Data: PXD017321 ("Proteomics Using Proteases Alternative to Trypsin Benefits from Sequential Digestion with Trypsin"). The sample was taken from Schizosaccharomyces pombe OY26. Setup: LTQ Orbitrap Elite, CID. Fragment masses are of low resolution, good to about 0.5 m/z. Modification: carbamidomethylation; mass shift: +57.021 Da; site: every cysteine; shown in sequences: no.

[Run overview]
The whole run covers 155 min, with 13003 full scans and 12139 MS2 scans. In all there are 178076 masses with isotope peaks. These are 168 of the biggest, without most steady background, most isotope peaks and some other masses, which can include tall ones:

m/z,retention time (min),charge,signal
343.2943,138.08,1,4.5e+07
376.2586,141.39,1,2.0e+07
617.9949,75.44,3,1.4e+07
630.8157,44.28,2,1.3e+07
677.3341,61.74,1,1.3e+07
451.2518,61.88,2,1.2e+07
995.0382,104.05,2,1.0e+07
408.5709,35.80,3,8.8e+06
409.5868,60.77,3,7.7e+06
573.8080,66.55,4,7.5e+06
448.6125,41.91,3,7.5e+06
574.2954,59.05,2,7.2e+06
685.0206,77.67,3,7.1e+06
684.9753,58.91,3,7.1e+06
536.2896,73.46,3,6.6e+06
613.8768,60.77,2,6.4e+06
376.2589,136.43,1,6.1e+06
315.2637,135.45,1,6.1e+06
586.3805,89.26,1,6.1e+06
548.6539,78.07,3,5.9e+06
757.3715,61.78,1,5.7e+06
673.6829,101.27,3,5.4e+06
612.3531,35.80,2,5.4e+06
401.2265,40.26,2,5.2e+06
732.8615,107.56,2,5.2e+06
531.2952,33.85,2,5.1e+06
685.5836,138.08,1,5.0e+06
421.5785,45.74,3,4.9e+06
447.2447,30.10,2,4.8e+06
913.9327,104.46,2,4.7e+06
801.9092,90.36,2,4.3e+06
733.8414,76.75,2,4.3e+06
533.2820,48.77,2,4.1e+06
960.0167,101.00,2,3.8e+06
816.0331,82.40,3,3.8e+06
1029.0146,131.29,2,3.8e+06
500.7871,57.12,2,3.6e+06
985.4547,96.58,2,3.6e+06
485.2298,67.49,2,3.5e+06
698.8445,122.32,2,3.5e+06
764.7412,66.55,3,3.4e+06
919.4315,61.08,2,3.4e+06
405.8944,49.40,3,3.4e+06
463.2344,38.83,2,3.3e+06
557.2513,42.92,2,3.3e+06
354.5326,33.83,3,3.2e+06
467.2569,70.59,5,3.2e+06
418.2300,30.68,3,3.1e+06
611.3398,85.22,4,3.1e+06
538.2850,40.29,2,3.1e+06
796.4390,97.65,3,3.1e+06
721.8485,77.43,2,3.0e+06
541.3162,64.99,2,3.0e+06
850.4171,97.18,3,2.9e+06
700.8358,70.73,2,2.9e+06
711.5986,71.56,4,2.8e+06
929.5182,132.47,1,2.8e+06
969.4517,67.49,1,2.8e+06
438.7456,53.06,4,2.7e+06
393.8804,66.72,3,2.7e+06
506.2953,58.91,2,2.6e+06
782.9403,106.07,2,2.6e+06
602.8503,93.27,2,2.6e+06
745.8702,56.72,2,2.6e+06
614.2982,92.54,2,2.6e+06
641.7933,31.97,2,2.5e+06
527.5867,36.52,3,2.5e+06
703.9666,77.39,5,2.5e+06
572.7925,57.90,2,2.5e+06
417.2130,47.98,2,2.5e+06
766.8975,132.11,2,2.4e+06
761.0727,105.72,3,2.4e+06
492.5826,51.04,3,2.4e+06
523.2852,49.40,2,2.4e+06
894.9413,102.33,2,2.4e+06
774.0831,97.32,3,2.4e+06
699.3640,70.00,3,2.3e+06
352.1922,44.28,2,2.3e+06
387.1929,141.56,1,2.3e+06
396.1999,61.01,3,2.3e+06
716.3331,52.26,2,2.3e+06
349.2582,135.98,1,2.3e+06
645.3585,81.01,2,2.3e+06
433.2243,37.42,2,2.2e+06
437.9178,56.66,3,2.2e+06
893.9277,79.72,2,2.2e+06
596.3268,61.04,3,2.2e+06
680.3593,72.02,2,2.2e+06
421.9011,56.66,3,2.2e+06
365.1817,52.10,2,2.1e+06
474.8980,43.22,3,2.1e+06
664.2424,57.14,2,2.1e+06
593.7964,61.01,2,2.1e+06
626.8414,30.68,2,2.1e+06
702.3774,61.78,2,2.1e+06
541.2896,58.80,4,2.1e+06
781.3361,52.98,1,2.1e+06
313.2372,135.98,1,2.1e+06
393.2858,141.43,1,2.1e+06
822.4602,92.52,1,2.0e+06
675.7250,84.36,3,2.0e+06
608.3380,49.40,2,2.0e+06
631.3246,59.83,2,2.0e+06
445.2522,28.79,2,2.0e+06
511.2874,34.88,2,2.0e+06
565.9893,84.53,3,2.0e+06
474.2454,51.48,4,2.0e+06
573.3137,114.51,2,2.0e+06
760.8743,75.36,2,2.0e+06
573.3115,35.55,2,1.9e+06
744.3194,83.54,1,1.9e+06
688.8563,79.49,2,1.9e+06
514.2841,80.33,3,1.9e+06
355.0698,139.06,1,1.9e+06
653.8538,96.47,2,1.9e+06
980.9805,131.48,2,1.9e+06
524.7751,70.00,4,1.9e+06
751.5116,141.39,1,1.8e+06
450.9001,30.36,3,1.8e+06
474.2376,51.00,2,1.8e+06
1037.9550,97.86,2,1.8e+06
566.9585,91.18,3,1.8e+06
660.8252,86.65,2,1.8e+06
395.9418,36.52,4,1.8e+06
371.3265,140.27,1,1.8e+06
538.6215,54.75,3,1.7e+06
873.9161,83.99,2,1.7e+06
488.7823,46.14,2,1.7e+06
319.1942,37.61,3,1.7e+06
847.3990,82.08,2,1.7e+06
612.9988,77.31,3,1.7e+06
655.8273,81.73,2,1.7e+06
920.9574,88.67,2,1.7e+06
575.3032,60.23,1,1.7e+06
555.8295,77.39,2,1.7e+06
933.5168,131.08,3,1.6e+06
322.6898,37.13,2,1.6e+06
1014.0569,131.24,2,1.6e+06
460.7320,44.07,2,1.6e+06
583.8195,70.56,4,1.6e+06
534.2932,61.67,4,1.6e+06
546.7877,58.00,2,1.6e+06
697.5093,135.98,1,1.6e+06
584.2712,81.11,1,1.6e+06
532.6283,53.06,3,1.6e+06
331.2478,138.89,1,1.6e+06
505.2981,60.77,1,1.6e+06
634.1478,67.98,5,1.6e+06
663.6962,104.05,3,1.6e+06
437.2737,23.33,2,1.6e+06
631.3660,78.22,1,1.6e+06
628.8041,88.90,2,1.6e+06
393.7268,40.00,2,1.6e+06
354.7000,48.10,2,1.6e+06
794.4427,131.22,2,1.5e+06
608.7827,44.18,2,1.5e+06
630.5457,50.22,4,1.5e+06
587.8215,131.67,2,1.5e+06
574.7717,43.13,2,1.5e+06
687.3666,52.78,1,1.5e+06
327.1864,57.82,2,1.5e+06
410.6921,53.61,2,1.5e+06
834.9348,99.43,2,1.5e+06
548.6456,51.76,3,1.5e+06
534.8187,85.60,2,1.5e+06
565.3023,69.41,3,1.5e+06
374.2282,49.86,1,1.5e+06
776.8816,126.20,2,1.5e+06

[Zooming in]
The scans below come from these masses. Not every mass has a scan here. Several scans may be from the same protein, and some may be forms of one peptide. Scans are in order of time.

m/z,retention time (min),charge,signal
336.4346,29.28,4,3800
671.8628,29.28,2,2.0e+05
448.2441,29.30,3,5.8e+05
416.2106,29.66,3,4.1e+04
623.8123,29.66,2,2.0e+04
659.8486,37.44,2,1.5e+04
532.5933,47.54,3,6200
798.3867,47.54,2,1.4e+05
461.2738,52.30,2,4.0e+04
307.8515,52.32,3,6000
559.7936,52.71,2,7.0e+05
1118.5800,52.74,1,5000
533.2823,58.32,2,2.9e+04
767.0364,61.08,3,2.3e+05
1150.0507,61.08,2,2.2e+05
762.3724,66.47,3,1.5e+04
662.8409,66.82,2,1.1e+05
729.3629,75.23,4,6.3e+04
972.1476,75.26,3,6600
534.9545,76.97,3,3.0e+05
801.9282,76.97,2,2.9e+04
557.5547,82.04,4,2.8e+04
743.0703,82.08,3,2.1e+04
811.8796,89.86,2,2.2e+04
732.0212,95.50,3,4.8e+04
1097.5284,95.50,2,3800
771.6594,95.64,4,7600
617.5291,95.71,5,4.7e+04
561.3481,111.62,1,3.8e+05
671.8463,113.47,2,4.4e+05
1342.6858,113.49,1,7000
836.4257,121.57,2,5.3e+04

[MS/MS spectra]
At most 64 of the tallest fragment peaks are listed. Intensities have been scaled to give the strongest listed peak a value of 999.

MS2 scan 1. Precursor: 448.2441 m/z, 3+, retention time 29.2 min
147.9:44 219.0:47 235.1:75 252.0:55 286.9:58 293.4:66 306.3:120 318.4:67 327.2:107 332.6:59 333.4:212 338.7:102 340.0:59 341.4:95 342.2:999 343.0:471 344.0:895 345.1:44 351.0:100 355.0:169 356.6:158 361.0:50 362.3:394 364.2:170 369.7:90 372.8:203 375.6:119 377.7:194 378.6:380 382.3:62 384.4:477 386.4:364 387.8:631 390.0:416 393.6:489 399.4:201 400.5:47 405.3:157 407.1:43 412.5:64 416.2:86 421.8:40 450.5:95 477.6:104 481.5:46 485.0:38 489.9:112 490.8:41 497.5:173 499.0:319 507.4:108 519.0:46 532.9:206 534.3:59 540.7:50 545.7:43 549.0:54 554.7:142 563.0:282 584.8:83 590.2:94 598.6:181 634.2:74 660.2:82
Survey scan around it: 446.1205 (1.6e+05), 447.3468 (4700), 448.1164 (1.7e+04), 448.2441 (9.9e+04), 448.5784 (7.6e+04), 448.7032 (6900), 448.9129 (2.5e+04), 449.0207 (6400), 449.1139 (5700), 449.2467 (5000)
Proposed sequence: ARRLADAKNQAE
Reliability: secure
Assigned peaks:
m/z 219.0: y_2+
m/z 342.2: b_6++
m/z 372.8: y_10+++
m/z 377.7: b_7++
m/z 384.4: b_3+
m/z 489.9: b_9-H2O++
m/z 497.5: b_4+
m/z 499.0: b_9++
m/z 563.0: b_10++
m/z 598.6: b_11++
m/z 660.2: y_6+

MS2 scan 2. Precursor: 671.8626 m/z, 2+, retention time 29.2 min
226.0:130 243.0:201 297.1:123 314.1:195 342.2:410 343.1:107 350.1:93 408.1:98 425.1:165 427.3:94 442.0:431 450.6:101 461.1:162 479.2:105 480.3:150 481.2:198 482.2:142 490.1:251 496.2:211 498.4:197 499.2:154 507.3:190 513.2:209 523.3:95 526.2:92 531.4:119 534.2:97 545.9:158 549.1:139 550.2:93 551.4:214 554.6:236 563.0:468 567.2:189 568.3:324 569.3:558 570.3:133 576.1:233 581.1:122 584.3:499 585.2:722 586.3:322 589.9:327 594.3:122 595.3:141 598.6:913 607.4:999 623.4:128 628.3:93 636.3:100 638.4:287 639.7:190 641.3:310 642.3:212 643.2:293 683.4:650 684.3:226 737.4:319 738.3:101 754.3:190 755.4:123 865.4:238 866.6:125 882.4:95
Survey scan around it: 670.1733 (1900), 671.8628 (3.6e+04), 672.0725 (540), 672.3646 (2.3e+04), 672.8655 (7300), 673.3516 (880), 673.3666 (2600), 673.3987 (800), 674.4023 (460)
Proposed sequence: ARRLADAKNQAE
Reliability: secure
Assigned peaks:
m/z 442.0: b_8++
m/z 461.1: y_4+
m/z 479.2: b_4-H2O+
m/z 480.3: b_4-NH3+ or y_9++
m/z 551.4: b_5-NH3+
m/z 563.0: b_10++
m/z 568.3: b_5+
m/z 598.6: b_11++
m/z 683.4: b_6+
m/z 684.3: b_6+ 13C
m/z 754.3: b_7+
m/z 882.4: b_8+

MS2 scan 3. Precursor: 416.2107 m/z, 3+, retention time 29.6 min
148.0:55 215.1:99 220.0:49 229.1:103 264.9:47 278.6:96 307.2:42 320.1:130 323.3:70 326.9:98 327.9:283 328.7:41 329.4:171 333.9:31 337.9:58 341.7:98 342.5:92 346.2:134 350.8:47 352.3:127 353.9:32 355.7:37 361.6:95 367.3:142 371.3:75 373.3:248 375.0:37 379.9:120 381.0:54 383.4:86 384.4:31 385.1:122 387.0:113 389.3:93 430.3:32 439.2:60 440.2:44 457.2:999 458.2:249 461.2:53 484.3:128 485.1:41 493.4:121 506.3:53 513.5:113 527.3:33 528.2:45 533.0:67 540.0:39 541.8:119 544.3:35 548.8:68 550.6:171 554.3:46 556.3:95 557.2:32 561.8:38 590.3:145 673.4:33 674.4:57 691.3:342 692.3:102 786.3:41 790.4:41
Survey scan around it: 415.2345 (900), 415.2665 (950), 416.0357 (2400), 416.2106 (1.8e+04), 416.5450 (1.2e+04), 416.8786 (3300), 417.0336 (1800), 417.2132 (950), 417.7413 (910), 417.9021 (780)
Proposed sequence: RYHVTEKANE
Reliability: secure
Assigned peaks:
m/z 148.0: y_1+
m/z 229.1: b_3++
m/z 278.6: b_4++
m/z 320.1: b_2+
m/z 329.4: b_5++ or b_8+++
m/z 346.2: y_6++
m/z 367.3: b_9+++
m/z 439.2: b_3-H2O+
m/z 457.2: b_3+
m/z 458.2: b_3+ 13C
m/z 461.2: y_4+
m/z 484.3: b_8-H2O++
m/z 493.4: b_8++
m/z 550.6: b_9++
m/z 556.3: b_4+
m/z 557.2: b_4+ 13C
m/z 590.3: y_5+
m/z 691.3: y_6+
m/z 692.3: y_6+ 13C
m/z 786.3: b_6+
m/z 790.4: y_7+

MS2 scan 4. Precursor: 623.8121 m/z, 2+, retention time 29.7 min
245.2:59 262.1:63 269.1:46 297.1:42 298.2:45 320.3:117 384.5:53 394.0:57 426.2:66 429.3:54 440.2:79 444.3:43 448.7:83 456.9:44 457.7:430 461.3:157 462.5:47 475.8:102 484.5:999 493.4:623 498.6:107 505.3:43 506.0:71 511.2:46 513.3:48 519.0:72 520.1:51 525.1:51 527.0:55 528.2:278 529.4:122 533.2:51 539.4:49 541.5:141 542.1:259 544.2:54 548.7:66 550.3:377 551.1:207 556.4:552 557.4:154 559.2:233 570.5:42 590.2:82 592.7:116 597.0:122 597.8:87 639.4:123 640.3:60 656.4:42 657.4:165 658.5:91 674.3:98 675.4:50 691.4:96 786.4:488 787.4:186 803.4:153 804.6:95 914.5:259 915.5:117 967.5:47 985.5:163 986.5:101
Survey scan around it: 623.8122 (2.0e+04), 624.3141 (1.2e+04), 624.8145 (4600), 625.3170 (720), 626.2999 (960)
The same neutral mass as scan 3, at another charge and at about the same time. Recurring here: scan 3's b_2+, b_4+, b_6+, b_8++, b_9++, y_4+, y_5+ and y_6+.
Proposed sequence: RYHVTEKANE
Reliability: secure
Assigned peaks:
m/z 245.2: y_2-NH3+
m/z 262.1: y_2+
m/z 320.3: b_2+
m/z 429.3: a_3+
m/z 440.2: b_3-NH3+
m/z 444.3: y_4-NH3+
m/z 457.7: b_7++
m/z 461.3: y_4+
m/z 462.5: y_4+ 13C
m/z 493.4: b_8++
m/z 528.2: a_4+
m/z 539.4: b_4-NH3+
m/z 550.3: b_9++
m/z 556.4: b_4+
m/z 557.4: b_4+ 13C
m/z 590.2: y_5+
m/z 639.4: b_5-H2O+
m/z 657.4: b_5+
m/z 658.5: b_5+ 13C
m/z 674.3: y_6-NH3+
m/z 675.4: y_6-NH3+ 13C
m/z 691.4: y_6+
m/z 786.4: b_6+
m/z 787.4: b_6+ 13C
m/z 914.5: b_7+
m/z 915.5: b_7+ 13C
m/z 967.5: b_8-H2O+
m/z 985.5: b_8+
m/z 986.5: b_8+ 13C

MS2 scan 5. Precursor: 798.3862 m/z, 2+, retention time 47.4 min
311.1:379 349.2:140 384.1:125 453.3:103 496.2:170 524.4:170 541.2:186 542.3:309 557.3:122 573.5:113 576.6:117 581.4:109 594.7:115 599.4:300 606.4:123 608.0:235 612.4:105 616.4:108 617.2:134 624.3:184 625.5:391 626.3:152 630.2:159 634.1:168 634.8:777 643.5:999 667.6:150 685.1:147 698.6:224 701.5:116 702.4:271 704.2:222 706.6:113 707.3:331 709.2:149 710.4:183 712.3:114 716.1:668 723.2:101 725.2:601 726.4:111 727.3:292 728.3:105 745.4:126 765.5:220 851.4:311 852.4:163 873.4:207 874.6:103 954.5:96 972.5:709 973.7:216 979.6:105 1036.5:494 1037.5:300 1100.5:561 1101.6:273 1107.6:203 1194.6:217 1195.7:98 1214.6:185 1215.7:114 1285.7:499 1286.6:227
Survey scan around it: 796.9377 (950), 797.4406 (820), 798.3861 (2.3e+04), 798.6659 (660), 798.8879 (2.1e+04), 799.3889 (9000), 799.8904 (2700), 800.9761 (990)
Proposed sequence: TAAGTSAGQKVQNAYE
Reliability: secure
Assigned peaks:
m/z 311.1: y_2+
m/z 384.1: b_5-H2O+
m/z 496.2: y_4+
m/z 542.3: b_7-H2O+
m/z 608.0: b_13++
m/z 617.2: b_8+
m/z 624.3: y_5+
m/z 643.5: b_14++
m/z 723.2: y_6+
m/z 727.3: b_9-H2O+
m/z 745.4: b_9+
m/z 851.4: y_7+
m/z 852.4: y_7+ 13C
m/z 873.4: b_10+
m/z 874.6: b_10+ 13C
m/z 954.5: b_11-H2O+
m/z 972.5: b_11+
m/z 973.7: b_11+ 13C
m/z 979.6: y_8+
m/z 1036.5: y_9+
m/z 1037.5: y_9+ 13C
m/z 1100.5: b_12+
m/z 1101.6: b_12+ 13C
m/z 1107.6: y_10+
m/z 1194.6: y_11+
m/z 1195.7: y_11+ 13C
m/z 1214.6: b_13+
m/z 1215.7: b_13+ 13C
m/z 1285.7: b_14+
m/z 1286.6: b_14+ 13C

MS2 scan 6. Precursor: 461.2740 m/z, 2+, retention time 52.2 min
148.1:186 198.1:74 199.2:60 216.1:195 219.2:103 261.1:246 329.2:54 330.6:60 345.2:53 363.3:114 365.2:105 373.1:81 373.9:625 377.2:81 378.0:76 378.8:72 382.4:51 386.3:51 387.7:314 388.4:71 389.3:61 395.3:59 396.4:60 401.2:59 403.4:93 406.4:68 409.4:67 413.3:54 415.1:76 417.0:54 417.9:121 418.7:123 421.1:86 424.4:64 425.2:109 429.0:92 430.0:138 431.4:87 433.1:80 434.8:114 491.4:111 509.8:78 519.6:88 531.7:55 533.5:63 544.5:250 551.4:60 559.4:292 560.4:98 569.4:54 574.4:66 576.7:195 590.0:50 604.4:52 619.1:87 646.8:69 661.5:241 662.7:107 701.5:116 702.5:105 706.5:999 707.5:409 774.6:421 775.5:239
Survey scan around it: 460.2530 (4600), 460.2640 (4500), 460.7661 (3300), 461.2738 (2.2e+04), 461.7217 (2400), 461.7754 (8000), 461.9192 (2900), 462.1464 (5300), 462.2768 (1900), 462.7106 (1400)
Proposed sequence: SKFKGILE
Reliability: secure
Assigned peaks:
m/z 148.1: y_1+
m/z 198.1: b_2-H2O+
m/z 216.1: b_2+
m/z 261.1: y_2+
m/z 345.2: b_3-H2O+
m/z 363.3: b_3+
m/z 387.7: b_7++
m/z 413.3: y_4-H2O+
m/z 417.9: y_7++
m/z 431.4: y_4+
m/z 491.4: b_4+
m/z 559.4: y_5+
m/z 560.4: y_5+ 13C
m/z 661.5: b_6+
m/z 706.5: y_6+
m/z 707.5: y_6+ 13C
m/z 774.6: b_7+
m/z 775.5: b_7+ 13C

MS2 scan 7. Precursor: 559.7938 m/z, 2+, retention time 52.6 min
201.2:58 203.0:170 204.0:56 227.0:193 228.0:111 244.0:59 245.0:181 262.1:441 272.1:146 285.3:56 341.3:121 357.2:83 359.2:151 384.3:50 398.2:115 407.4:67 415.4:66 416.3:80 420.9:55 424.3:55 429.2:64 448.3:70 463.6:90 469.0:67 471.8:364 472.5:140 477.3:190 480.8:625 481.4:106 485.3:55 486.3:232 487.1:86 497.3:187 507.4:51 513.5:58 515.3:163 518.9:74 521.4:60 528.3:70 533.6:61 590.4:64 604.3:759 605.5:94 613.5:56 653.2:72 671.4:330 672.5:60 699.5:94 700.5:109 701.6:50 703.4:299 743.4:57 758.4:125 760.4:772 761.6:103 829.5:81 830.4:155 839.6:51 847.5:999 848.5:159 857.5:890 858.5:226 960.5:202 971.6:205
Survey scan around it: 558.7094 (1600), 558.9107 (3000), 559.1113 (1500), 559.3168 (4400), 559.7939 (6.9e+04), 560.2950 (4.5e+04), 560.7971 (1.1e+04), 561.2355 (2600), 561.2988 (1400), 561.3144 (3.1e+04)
Proposed sequence: SALSGVRSVNE
Reliability: secure
Assigned peaks:
m/z 245.0: y_2-NH3+
m/z 262.1: y_2+
m/z 272.1: b_3+
m/z 341.3: b_4-H2O+
m/z 359.2: b_4+
m/z 398.2: b_5-H2O+
m/z 416.3: b_5+
m/z 424.3: y_8++
m/z 448.3: y_4+
m/z 471.8: y_9-H2O++
m/z 480.8: y_9++
m/z 486.3: b_10++
m/z 497.3: b_6-H2O+
m/z 515.3: b_6+
m/z 604.3: y_5+
m/z 605.5: y_5+ 13C
m/z 671.4: b_7+
m/z 672.5: b_7+ 13C
m/z 703.4: y_6+
m/z 743.4: y_7-NH3+
m/z 758.4: b_8+
m/z 760.4: y_7+
m/z 761.6: y_7+ 13C
m/z 829.5: a_9+ or y_8-H2O+
m/z 830.4: y_8-NH3+
m/z 839.6: b_9-H2O+
m/z 847.5: y_8+
m/z 848.5: y_8+ 13C
m/z 857.5: b_9+
m/z 858.5: b_9+ 13C
m/z 960.5: y_9+
m/z 971.6: b_10+

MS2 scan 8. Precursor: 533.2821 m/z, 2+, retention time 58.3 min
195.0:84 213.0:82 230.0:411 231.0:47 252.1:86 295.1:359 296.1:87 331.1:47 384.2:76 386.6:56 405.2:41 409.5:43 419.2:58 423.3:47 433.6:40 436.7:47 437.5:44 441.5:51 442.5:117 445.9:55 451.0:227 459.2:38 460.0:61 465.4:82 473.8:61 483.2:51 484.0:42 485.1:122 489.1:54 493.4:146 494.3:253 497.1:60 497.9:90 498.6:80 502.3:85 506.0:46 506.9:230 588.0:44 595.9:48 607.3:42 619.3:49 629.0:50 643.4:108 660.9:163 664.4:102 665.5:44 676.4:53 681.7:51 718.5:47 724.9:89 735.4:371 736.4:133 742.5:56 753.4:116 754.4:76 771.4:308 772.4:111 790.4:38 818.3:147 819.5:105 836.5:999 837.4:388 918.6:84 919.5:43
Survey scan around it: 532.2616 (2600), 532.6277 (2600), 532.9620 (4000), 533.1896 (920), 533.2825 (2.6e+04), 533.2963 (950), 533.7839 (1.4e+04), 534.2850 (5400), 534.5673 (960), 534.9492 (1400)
Proposed sequence: TQTAKIQFE
Reliability: secure
Assigned peaks:
m/z 213.0: b_2-NH3+
m/z 230.0: b_2+
m/z 295.1: y_2+
m/z 331.1: b_3+
m/z 384.2: b_4-H2O+
m/z 405.2: y_3-H2O+
m/z 423.3: y_3+
m/z 502.3: a_5+
m/z 643.4: b_6+
m/z 664.4: y_5+
m/z 665.5: y_5+ 13C
m/z 735.4: y_6+
m/z 736.4: y_6+ 13C
m/z 753.4: b_7-H2O+
m/z 771.4: b_7+
m/z 772.4: b_7+ 13C
m/z 836.5: y_7+
m/z 837.4: y_7+ 13C
m/z 918.6: b_8+
m/z 919.5: b_8+ 13C

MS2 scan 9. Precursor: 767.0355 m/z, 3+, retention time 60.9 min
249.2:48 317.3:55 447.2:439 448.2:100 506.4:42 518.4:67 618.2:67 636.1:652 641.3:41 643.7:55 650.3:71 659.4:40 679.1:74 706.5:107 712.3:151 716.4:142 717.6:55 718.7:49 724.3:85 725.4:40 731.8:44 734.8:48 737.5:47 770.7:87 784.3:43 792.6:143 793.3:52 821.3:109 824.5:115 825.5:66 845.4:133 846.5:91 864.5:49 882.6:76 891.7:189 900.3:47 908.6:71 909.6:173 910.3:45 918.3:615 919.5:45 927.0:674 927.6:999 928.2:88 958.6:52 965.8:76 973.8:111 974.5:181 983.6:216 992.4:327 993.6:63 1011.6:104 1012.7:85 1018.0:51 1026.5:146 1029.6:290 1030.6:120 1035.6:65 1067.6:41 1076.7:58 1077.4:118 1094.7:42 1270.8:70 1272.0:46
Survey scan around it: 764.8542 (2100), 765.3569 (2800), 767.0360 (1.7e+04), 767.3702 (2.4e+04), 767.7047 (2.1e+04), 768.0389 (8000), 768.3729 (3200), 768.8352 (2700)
Proposed sequence: GTASPASSTPTAPAEKEPTAPTTE
Reliability: secure
Assigned peaks:
m/z 249.2: y_2+
m/z 317.3: b_4+
m/z 447.2: y_4+
m/z 448.2: y_4+ 13C
m/z 506.4: b_12-H2O++
m/z 518.4: y_5+
m/z 636.1: y_12++
m/z 641.3: b_8-H2O+
m/z 659.4: b_8+
m/z 716.4: y_7+
m/z 717.6: y_7+ 13C
m/z 770.7: y_15++
m/z 792.6: b_17++
m/z 821.3: y_16++
m/z 845.4: y_8+
m/z 846.5: y_8+ 13C
m/z 864.5: y_17++
m/z 882.6: b_19-H2O++
m/z 891.7: b_19++
m/z 927.0: b_20++
m/z 958.6: b_11+
m/z 992.4: y_20++
m/z 1011.6: b_12-H2O+
m/z 1012.7: b_12-H2O+ 13C
m/z 1029.6: b_12+
m/z 1030.6: b_12+ 13C
m/z 1035.6: y_21++
m/z 1067.6: b_23-H2O++
m/z 1076.7: b_23++
m/z 1270.8: y_12+

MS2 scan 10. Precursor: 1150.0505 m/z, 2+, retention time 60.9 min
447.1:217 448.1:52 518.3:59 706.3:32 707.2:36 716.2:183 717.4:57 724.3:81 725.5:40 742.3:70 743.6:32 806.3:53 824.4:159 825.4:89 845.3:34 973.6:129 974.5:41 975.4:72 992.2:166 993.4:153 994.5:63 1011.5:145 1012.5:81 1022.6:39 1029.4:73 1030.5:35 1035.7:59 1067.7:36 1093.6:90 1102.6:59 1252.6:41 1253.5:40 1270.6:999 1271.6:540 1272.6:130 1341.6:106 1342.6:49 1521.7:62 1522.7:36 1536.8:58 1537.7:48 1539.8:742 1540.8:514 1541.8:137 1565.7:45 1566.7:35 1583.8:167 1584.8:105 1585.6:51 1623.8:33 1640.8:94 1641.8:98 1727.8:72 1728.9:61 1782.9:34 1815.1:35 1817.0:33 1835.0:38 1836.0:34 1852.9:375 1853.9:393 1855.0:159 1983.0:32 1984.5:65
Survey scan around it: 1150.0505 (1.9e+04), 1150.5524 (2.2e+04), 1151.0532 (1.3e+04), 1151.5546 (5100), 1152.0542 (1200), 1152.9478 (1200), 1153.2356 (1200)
The same neutral mass as scan 9, in a different charge state and at about the same time. The peaks in common include that scan's b_12+, y_4+, y_5+, y_7+, y_8+, y_12+, y_20++ and y_21++.
Proposed sequence: GTASPASSTPTAPAEKEPTAPTTE
Reliability: secure
Assigned peaks:
m/z 447.1: y_4+
m/z 448.1: y_4+ 13C
m/z 518.3: y_5+
m/z 716.2: y_7+
m/z 717.4: y_7+ 13C
m/z 742.3: b_9-H2O+
m/z 845.3: y_8+
m/z 973.6: y_9+
m/z 974.5: y_9+ 13C
m/z 992.2: y_20++
m/z 1011.5: b_12-H2O+
m/z 1012.5: b_12-H2O+ 13C
m/z 1029.4: b_12+
m/z 1030.5: b_12+ 13C
m/z 1035.7: y_21++
m/z 1102.6: y_10+
m/z 1252.6: y_12-H2O+
m/z 1253.5: y_12-H2O+ 13C
m/z 1270.6: y_12+
m/z 1271.6: y_12+ 13C
m/z 1341.6: y_13+
m/z 1342.6: y_13+ 13C
m/z 1521.7: y_15-H2O+
m/z 1539.8: y_15+
m/z 1540.8: y_15+ 13C
m/z 1565.7: b_17-H2O+
m/z 1583.8: b_17+
m/z 1584.8: b_17+ 13C
m/z 1623.8: y_16-NH3+
m/z 1640.8: y_16+
m/z 1641.8: y_16+ 13C
m/z 1727.8: y_17+
m/z 1728.9: y_17+ 13C
m/z 1835.0: b_20-H2O+
m/z 1852.9: b_20+
m/z 1853.9: b_20+ 13C
m/z 1983.0: y_20+

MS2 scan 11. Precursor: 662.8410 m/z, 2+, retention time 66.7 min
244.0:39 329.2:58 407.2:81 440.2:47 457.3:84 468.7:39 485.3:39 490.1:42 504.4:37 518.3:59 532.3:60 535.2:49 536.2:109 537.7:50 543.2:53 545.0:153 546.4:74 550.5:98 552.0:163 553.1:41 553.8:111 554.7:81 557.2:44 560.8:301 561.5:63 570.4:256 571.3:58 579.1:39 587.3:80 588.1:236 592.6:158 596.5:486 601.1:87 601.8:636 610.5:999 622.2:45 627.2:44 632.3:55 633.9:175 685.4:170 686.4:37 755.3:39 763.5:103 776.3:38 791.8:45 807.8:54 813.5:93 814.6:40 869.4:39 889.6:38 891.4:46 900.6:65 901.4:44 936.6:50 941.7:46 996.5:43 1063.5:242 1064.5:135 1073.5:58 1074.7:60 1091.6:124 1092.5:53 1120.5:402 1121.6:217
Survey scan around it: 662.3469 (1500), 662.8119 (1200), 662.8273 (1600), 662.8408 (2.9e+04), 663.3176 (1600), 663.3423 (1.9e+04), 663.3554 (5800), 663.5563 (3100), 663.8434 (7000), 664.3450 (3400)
Proposed sequence: KSIQLDQSYGVS
Reliability: secure
Assigned peaks:
m/z 244.0: y_3-H2O+
m/z 329.2: b_3+
m/z 407.2: y_4-H2O+ or b_7++
m/z 440.2: b_4-NH3+
m/z 457.3: b_4+
m/z 560.8: b_10++
m/z 570.4: b_5+
m/z 571.3: b_5+ 13C
m/z 610.5: b_11++
m/z 622.2: y_6-H2O+
m/z 685.4: b_6+
m/z 686.4: b_6+ 13C
m/z 755.3: y_7+
m/z 813.5: b_7+
m/z 814.6: b_7+ 13C
m/z 900.6: b_8+
m/z 901.4: b_8+ 13C
m/z 996.5: y_9+
m/z 1063.5: b_9+
m/z 1064.5: b_9+ 13C
m/z 1091.6: y_10-H2O+
m/z 1120.5: b_10+
m/z 1121.6: b_10+ 13C

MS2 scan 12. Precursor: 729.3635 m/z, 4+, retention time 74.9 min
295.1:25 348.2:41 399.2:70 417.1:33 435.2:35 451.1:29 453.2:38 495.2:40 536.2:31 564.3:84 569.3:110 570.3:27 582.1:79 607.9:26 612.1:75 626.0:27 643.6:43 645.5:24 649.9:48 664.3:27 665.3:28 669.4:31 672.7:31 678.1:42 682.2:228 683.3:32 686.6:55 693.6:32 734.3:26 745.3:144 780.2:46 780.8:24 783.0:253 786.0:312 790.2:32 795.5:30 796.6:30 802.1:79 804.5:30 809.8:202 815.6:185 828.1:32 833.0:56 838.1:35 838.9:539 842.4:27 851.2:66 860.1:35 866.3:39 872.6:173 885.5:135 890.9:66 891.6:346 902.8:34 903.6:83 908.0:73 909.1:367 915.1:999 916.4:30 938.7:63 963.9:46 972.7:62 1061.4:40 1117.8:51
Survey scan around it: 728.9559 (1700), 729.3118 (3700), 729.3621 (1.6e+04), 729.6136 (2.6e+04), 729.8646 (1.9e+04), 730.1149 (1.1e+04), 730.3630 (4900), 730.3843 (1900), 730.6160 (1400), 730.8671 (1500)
Proposed sequence: TAAGTSAGQKVQNAYEDGKNQLLGIHNE
Reliability: secure
Assigned peaks:
m/z 399.2: y_3+
m/z 495.2: y_4-NH3+
m/z 569.3: y_5+
m/z 570.3: y_5+ 13C
m/z 682.2: y_6+
m/z 683.3: y_6+ 13C
m/z 745.3: b_9+
m/z 783.0: b_23+++
m/z 786.0: y_21+++
m/z 795.5: y_7+
m/z 809.8: y_22+++
m/z 815.6: y_14++
m/z 891.6: y_25+++
m/z 908.0: y_16++
m/z 915.1: y_26+++

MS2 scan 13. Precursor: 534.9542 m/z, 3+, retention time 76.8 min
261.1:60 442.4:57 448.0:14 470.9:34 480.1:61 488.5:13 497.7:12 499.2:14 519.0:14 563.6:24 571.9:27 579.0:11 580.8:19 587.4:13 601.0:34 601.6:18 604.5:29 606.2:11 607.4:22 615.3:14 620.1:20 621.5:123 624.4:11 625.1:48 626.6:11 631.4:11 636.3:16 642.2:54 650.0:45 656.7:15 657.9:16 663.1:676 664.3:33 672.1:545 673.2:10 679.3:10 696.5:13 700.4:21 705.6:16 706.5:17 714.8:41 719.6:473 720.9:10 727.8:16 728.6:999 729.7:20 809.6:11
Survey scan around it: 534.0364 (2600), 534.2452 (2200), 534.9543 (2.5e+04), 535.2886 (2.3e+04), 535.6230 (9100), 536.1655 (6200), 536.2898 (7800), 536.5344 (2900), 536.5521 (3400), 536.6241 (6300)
Proposed sequence: LLSRGYHLSDVTLE
Reliability: probable
Assigned peaks:
m/z 261.1: y_2+
m/z 470.9: b_8++
m/z 571.9: b_10++
m/z 621.5: b_11++
m/z 663.1: y_6+ or b_12-H2O++
m/z 672.1: b_12++
m/z 719.6: b_13-H2O++
m/z 728.6: b_13++

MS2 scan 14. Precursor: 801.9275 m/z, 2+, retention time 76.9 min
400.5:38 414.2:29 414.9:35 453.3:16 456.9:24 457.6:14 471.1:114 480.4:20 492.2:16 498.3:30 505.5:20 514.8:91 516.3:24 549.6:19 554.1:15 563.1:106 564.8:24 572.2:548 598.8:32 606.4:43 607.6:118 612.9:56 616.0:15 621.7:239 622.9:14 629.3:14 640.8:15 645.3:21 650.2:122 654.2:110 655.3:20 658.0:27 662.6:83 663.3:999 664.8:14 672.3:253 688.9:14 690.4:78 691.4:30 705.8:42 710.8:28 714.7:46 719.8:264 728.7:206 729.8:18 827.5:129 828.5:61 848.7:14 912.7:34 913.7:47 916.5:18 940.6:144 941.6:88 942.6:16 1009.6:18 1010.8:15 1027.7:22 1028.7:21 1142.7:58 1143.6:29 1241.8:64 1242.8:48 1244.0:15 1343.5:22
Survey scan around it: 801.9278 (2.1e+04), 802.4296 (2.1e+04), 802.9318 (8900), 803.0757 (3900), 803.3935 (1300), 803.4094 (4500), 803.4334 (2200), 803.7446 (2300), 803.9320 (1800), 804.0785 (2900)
The same neutral mass as scan 13, at another charge and at about the same time. Recurring here: that scan's b_8++, b_10++, b_11++ and b_13++.
Proposed sequence: LLSRGYHLSDVTLE
Reliability: secure
Assigned peaks:
m/z 471.1: b_8++
m/z 572.2: b_10++
m/z 621.7: b_11++
m/z 662.6: a_6+
m/z 663.3: y_6+
m/z 672.3: b_6-H2O+ or b_12++
m/z 690.4: b_6+
m/z 691.4: b_6+ 13C
m/z 728.7: b_13++
m/z 827.5: b_7+
m/z 828.5: b_7+ 13C
m/z 912.7: a_8+
m/z 913.7: y_8+
m/z 940.6: b_8+
m/z 941.6: b_8+ 13C
m/z 1027.7: b_9+
m/z 1142.7: b_10+
m/z 1143.6: b_10+ 13C
m/z 1241.8: b_11+
m/z 1242.8: b_11+ 13C

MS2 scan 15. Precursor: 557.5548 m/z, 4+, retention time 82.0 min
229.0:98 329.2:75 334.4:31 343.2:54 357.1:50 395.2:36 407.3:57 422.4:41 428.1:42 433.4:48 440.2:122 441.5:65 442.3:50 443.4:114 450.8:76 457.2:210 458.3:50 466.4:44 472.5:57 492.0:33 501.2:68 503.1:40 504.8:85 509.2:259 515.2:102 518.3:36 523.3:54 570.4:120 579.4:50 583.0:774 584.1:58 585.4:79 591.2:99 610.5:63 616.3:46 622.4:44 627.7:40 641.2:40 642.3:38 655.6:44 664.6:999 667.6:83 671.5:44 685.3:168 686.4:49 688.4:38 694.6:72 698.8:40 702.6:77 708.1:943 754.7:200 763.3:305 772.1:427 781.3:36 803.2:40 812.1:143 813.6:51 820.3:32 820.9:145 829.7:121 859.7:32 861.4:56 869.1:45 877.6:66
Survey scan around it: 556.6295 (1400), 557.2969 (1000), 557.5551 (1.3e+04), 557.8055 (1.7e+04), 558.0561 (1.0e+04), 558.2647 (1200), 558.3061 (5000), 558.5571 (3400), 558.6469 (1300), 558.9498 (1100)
Compared with scan 11, this peptide measures about 902.52 Da heavier. Shared peaks include scan 11's b_3+, b_4+, b_5+ and b_6+.
Proposed sequence: KSIQLDQSYGVSSKFKGILE
Reliability: probable
Assigned peaks:
m/z 229.0: b_4++
m/z 329.2: b_3+
m/z 440.2: b_4-NH3+
m/z 443.4: y_12+++
m/z 457.2: b_4+
m/z 458.3: b_4+ 13C
m/z 504.8: y_9++
m/z 515.2: y_14+++
m/z 570.4: b_5+
m/z 583.0: y_11++
m/z 591.2: y_16+++
m/z 664.6: y_12++
m/z 685.3: b_6+
m/z 686.4: b_6+ 13C
m/z 708.1: y_13++
m/z 772.1: y_14++
m/z 829.7: y_15++

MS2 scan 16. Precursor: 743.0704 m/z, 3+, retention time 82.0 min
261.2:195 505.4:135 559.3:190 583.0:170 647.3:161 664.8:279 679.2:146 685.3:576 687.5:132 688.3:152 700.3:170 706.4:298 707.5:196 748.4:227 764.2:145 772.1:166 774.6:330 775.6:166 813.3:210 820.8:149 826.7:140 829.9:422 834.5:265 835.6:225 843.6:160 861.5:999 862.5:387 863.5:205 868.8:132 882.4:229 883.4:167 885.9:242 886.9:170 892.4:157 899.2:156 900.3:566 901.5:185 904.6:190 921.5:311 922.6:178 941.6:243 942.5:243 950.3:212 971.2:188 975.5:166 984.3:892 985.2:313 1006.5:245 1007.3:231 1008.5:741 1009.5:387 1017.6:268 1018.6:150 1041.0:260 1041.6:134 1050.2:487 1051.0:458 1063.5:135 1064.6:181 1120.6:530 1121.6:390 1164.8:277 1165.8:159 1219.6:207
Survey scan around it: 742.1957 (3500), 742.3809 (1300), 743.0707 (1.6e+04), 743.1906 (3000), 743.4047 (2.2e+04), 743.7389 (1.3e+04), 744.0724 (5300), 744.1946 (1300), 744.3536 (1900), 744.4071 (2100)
The same neutral mass as scan 15, in a different charge state and at about the same time. Shared peaks include that scan's b_6+, y_11++, y_12++, y_14++ and y_15++.
Proposed sequence: KSIQLDQSYGVSSKFKGILE
Reliability: secure
Assigned peaks:
m/z 261.2: y_2+
m/z 559.3: y_5+
m/z 583.0: y_11++
m/z 664.8: y_12++
m/z 685.3: b_6+
m/z 706.4: y_6+
m/z 772.1: y_14++
m/z 813.3: b_7+
m/z 829.9: y_15++
m/z 834.5: y_7+
m/z 882.4: b_8-H2O+
m/z 883.4: b_8-H2O+ 13C
m/z 885.9: y_16++
m/z 899.2: b_16++
m/z 921.5: y_8+
m/z 922.6: y_8+ 13C
m/z 950.3: y_17++
m/z 984.3: b_18++
m/z 1006.5: y_18++
m/z 1008.5: y_9+
m/z 1009.5: y_9+ 13C
m/z 1041.0: y_19-H2O++ or b_19++
m/z 1050.2: y_19++
m/z 1063.5: b_9+
m/z 1120.6: b_10+
m/z 1121.6: b_10+ 13C
m/z 1164.8: y_11+
m/z 1165.8: y_11+ 13C
m/z 1219.6: b_11+

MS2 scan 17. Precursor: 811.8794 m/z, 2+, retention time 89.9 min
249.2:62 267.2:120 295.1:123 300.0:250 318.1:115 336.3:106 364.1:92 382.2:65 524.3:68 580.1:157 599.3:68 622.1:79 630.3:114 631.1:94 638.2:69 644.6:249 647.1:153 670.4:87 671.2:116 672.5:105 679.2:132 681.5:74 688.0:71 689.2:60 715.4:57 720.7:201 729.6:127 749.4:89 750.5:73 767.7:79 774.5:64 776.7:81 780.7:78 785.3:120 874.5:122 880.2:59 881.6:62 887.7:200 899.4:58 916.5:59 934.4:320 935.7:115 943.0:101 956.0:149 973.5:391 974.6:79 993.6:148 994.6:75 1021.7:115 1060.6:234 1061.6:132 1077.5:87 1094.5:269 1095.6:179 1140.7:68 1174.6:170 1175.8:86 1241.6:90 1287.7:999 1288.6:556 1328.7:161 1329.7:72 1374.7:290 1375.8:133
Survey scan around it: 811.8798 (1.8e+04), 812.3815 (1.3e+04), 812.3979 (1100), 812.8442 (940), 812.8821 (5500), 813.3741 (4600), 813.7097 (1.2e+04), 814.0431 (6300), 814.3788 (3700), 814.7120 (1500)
Proposed sequence: FFSFCGKVSNISTE
Reliability: secure
Assigned peaks:
m/z 249.2: y_2+
m/z 267.2: a_2+
m/z 295.1: b_2+
m/z 318.1: y_3-H2O+
m/z 364.1: b_3-H2O+
m/z 382.2: b_3+
m/z 671.2: b_5-H2O+
m/z 688.0: b_12++
m/z 749.4: y_7+
m/z 874.5: b_7+
m/z 916.5: y_9-H2O+
m/z 934.4: y_9+
m/z 973.5: b_8+
m/z 974.6: b_8+ 13C
m/z 1060.6: b_9+
m/z 1061.6: b_9+ 13C
m/z 1077.5: y_10-NH3+
m/z 1094.5: y_10+
m/z 1095.6: y_10+ 13C
m/z 1174.6: b_10+
m/z 1241.6: y_11+
m/z 1287.7: b_11+
m/z 1288.6: b_11+ 13C
m/z 1328.7: y_12+
m/z 1329.7: y_12+ 13C
m/z 1374.7: b_12+
m/z 1375.8: b_12+ 13C

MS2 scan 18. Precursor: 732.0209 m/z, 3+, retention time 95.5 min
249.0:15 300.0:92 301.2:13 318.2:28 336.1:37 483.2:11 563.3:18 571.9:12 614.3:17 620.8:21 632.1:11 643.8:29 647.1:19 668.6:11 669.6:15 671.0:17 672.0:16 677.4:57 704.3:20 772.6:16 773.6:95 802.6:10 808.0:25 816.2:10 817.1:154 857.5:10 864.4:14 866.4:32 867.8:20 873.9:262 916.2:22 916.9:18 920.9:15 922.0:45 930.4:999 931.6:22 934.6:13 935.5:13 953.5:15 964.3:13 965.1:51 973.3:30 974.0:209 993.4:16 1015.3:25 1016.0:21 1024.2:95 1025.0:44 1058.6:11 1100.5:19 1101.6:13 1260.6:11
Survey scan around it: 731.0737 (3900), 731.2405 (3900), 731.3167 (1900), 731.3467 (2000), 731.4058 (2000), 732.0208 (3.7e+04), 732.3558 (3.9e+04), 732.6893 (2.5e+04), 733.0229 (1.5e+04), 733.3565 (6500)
Proposed sequence: KQISDFFSFCGKVSNISTE
Reliability: secure
Assigned peaks:
m/z 318.2: y_3-H2O+
m/z 336.1: y_3+
m/z 866.4: b_7+
m/z 873.9: b_15++
m/z 930.4: b_16++
m/z 973.3: b_17++
m/z 1024.2: b_18++

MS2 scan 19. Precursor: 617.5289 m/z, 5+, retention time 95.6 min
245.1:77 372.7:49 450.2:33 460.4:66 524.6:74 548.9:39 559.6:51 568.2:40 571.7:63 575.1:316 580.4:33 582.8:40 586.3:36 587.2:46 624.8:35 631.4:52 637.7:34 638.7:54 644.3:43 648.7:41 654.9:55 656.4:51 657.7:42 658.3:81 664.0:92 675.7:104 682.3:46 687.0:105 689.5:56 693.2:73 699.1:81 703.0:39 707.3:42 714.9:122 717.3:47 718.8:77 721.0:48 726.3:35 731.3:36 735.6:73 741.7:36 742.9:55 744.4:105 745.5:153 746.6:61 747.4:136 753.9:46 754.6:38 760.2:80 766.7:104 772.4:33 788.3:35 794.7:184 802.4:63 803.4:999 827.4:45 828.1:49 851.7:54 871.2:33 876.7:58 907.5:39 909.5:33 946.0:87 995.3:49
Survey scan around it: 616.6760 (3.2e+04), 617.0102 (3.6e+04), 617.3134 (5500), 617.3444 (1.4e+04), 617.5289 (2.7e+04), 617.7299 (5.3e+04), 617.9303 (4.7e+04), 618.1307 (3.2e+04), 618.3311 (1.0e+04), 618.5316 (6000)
Proposed sequence: VDNKFAISDKLNRTSSLVSTYFHKALE
Reliability: secure
Assigned peaks:
m/z 460.4: y_4+
m/z 664.0: b_18+++
m/z 699.1: y_18+++
m/z 741.7: y_13++
m/z 744.4: y_6+
m/z 907.5: y_7+
m/z 946.0: b_17++

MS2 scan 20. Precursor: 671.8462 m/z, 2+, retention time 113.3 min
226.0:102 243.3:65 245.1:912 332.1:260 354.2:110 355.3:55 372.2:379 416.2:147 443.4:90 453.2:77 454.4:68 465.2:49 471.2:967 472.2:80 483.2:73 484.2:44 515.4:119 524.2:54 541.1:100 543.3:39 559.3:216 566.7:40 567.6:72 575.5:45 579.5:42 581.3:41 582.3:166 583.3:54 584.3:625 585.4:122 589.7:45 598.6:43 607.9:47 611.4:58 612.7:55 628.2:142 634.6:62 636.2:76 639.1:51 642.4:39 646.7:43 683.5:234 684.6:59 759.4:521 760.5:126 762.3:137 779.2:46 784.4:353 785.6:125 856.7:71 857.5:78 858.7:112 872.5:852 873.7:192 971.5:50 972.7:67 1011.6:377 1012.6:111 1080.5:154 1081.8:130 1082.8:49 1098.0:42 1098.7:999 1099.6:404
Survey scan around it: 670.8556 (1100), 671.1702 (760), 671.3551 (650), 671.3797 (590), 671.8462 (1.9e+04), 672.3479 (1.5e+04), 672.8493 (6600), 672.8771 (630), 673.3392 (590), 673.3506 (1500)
Proposed sequence: (+42.01)-SNQVIVTNISPE
Reliability: secure
Assigned peaks:
m/z 226.0: b_2-H2O+
m/z 245.1: y_2+
m/z 332.1: y_3+
m/z 354.2: b_3-H2O+
m/z 372.2: b_3+
m/z 453.2: b_4-H2O+
m/z 471.2: b_4+
m/z 472.2: b_4+ 13C
m/z 559.3: y_5+
m/z 584.3: b_5+
m/z 585.4: b_5+ 13C
m/z 683.5: b_6+
m/z 684.6: b_6+ 13C
m/z 759.4: y_7+
m/z 760.5: y_7+ 13C
m/z 784.4: b_7+
m/z 785.6: b_7+ 13C
m/z 872.5: y_8+
m/z 873.7: y_8+ 13C
m/z 971.5: y_9+
m/z 1011.6: b_9+
m/z 1012.6: b_9+ 13C
m/z 1080.5: b_10-H2O+
m/z 1098.7: b_10+
m/z 1099.6: y_10+

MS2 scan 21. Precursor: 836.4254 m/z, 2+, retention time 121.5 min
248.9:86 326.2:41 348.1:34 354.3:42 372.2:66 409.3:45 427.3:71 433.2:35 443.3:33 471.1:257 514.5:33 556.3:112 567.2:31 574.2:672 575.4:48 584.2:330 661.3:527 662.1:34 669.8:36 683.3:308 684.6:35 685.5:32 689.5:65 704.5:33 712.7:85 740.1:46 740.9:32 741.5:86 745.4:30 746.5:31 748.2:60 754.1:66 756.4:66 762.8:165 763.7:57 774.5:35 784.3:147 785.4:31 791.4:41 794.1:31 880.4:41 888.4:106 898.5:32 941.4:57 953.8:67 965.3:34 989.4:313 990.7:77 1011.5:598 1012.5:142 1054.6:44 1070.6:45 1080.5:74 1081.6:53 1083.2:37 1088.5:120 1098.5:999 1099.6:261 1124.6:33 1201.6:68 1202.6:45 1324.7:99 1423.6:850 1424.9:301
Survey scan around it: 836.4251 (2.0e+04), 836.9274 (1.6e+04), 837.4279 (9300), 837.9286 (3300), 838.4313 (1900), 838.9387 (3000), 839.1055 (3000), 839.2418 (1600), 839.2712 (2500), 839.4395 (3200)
Relative to scan 20, the neutral mass is about 329.16 Da heavier. The peaks in common include scan 20's b_3+, b_4+, b_5+, b_6+, b_7+, b_9+ and b_10+. Shifted by that mass: scan 20's y_2+ to 574.2 (y_5+ here), y_3+ to 661.3 (y_6+ here), y_5+ to 888.4 (y_8+ here), y_7+ to 1088.5 (y_10+ here), y_8+ to 1201.6 (y_11+ here).
Proposed sequence: (+42.01)-SNQVIVTNISPEVTE
Reliability: secure
Assigned peaks:
m/z 248.9: y_2+
m/z 348.1: y_3+
m/z 372.2: b_3+
m/z 443.3: a_4+
m/z 471.1: b_4+
m/z 556.3: a_5+
m/z 567.2: b_5-NH3+
m/z 574.2: y_5+
m/z 575.4: y_5+ 13C
m/z 584.2: b_5+
m/z 661.3: y_6+
m/z 662.1: y_6+ 13C
m/z 683.3: b_6+
m/z 784.3: b_7+
m/z 785.4: b_7+ 13C
m/z 880.4: b_8-H2O+
m/z 888.4: y_8+
m/z 898.5: b_8+
m/z 989.4: y_9+
m/z 1011.5: b_9+
m/z 1012.5: b_9+ 13C
m/z 1080.5: b_10-H2O+
m/z 1081.6: b_10-H2O+ 13C
m/z 1088.5: y_10+
m/z 1098.5: b_10+
m/z 1099.6: b_10+ 13C
m/z 1201.6: y_11+
m/z 1202.6: y_11+ 13C
m/z 1324.7: b_12+
m/z 1423.6: b_13+

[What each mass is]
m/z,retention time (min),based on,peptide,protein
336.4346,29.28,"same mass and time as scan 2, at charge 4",ARRLADAKNQAE,vip1
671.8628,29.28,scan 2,ARRLADAKNQAE,vip1
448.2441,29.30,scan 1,ARRLADAKNQAE,vip1
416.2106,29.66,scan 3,RYHVTEKANE,vip1
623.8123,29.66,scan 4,RYHVTEKANE,vip1
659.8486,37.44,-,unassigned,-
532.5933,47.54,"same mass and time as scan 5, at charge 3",TAAGTSAGQKVQNAYE,vip1
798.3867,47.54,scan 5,TAAGTSAGQKVQNAYE,vip1
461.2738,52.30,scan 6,SKFKGILE,vip1
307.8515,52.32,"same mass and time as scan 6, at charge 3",SKFKGILE,vip1
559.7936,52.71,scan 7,SALSGVRSVNE,vip1
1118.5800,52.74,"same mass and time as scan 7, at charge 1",SALSGVRSVNE,vip1
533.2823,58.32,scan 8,TQTAKIQFE,vip1
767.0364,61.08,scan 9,GTASPASSTPTAPAEKEPTAPTTE,vip1
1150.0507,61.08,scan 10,GTASPASSTPTAPAEKEPTAPTTE,vip1
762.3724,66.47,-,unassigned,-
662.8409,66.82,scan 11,KSIQLDQSYGVS,vip1
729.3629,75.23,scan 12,TAAGTSAGQKVQNAYEDGKNQLLGIHNE,vip1
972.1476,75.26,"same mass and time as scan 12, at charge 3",TAAGTSAGQKVQNAYEDGKNQLLGIHNE,vip1
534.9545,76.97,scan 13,LLSRGYHLSDVTLE,vip1
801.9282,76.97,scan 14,LLSRGYHLSDVTLE,vip1
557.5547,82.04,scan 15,KSIQLDQSYGVSSKFKGILE,vip1
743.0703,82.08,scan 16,KSIQLDQSYGVSSKFKGILE,vip1
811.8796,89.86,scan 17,FFSFCGKVSNISTE,vip1
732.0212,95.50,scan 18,KQISDFFSFCGKVSNISTE,vip1
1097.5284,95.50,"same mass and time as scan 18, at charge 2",KQISDFFSFCGKVSNISTE,vip1
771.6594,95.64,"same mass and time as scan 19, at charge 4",VDNKFAISDKLNRTSSLVSTYFHKALE,vip1
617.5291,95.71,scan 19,VDNKFAISDKLNRTSSLVSTYFHKALE,vip1
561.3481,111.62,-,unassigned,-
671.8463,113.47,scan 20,(+42.01)-SNQVIVTNISPE,vip1
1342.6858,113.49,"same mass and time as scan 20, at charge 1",(+42.01)-SNQVIVTNISPE,vip1
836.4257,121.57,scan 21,(+42.01)-SNQVIVTNISPEVTE,vip1

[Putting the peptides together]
- Scans 1, 2, 3, 4, 5, 6, 7, 8, 9, 10, 11, 12, 13, 14, 15, 16, 17, 18, 19, 20 and 21: 16 peptides of Protein vip1 (vip1, P87216). These scans cover residues 2-35, 40-48 and 107-252 of its 257 residues.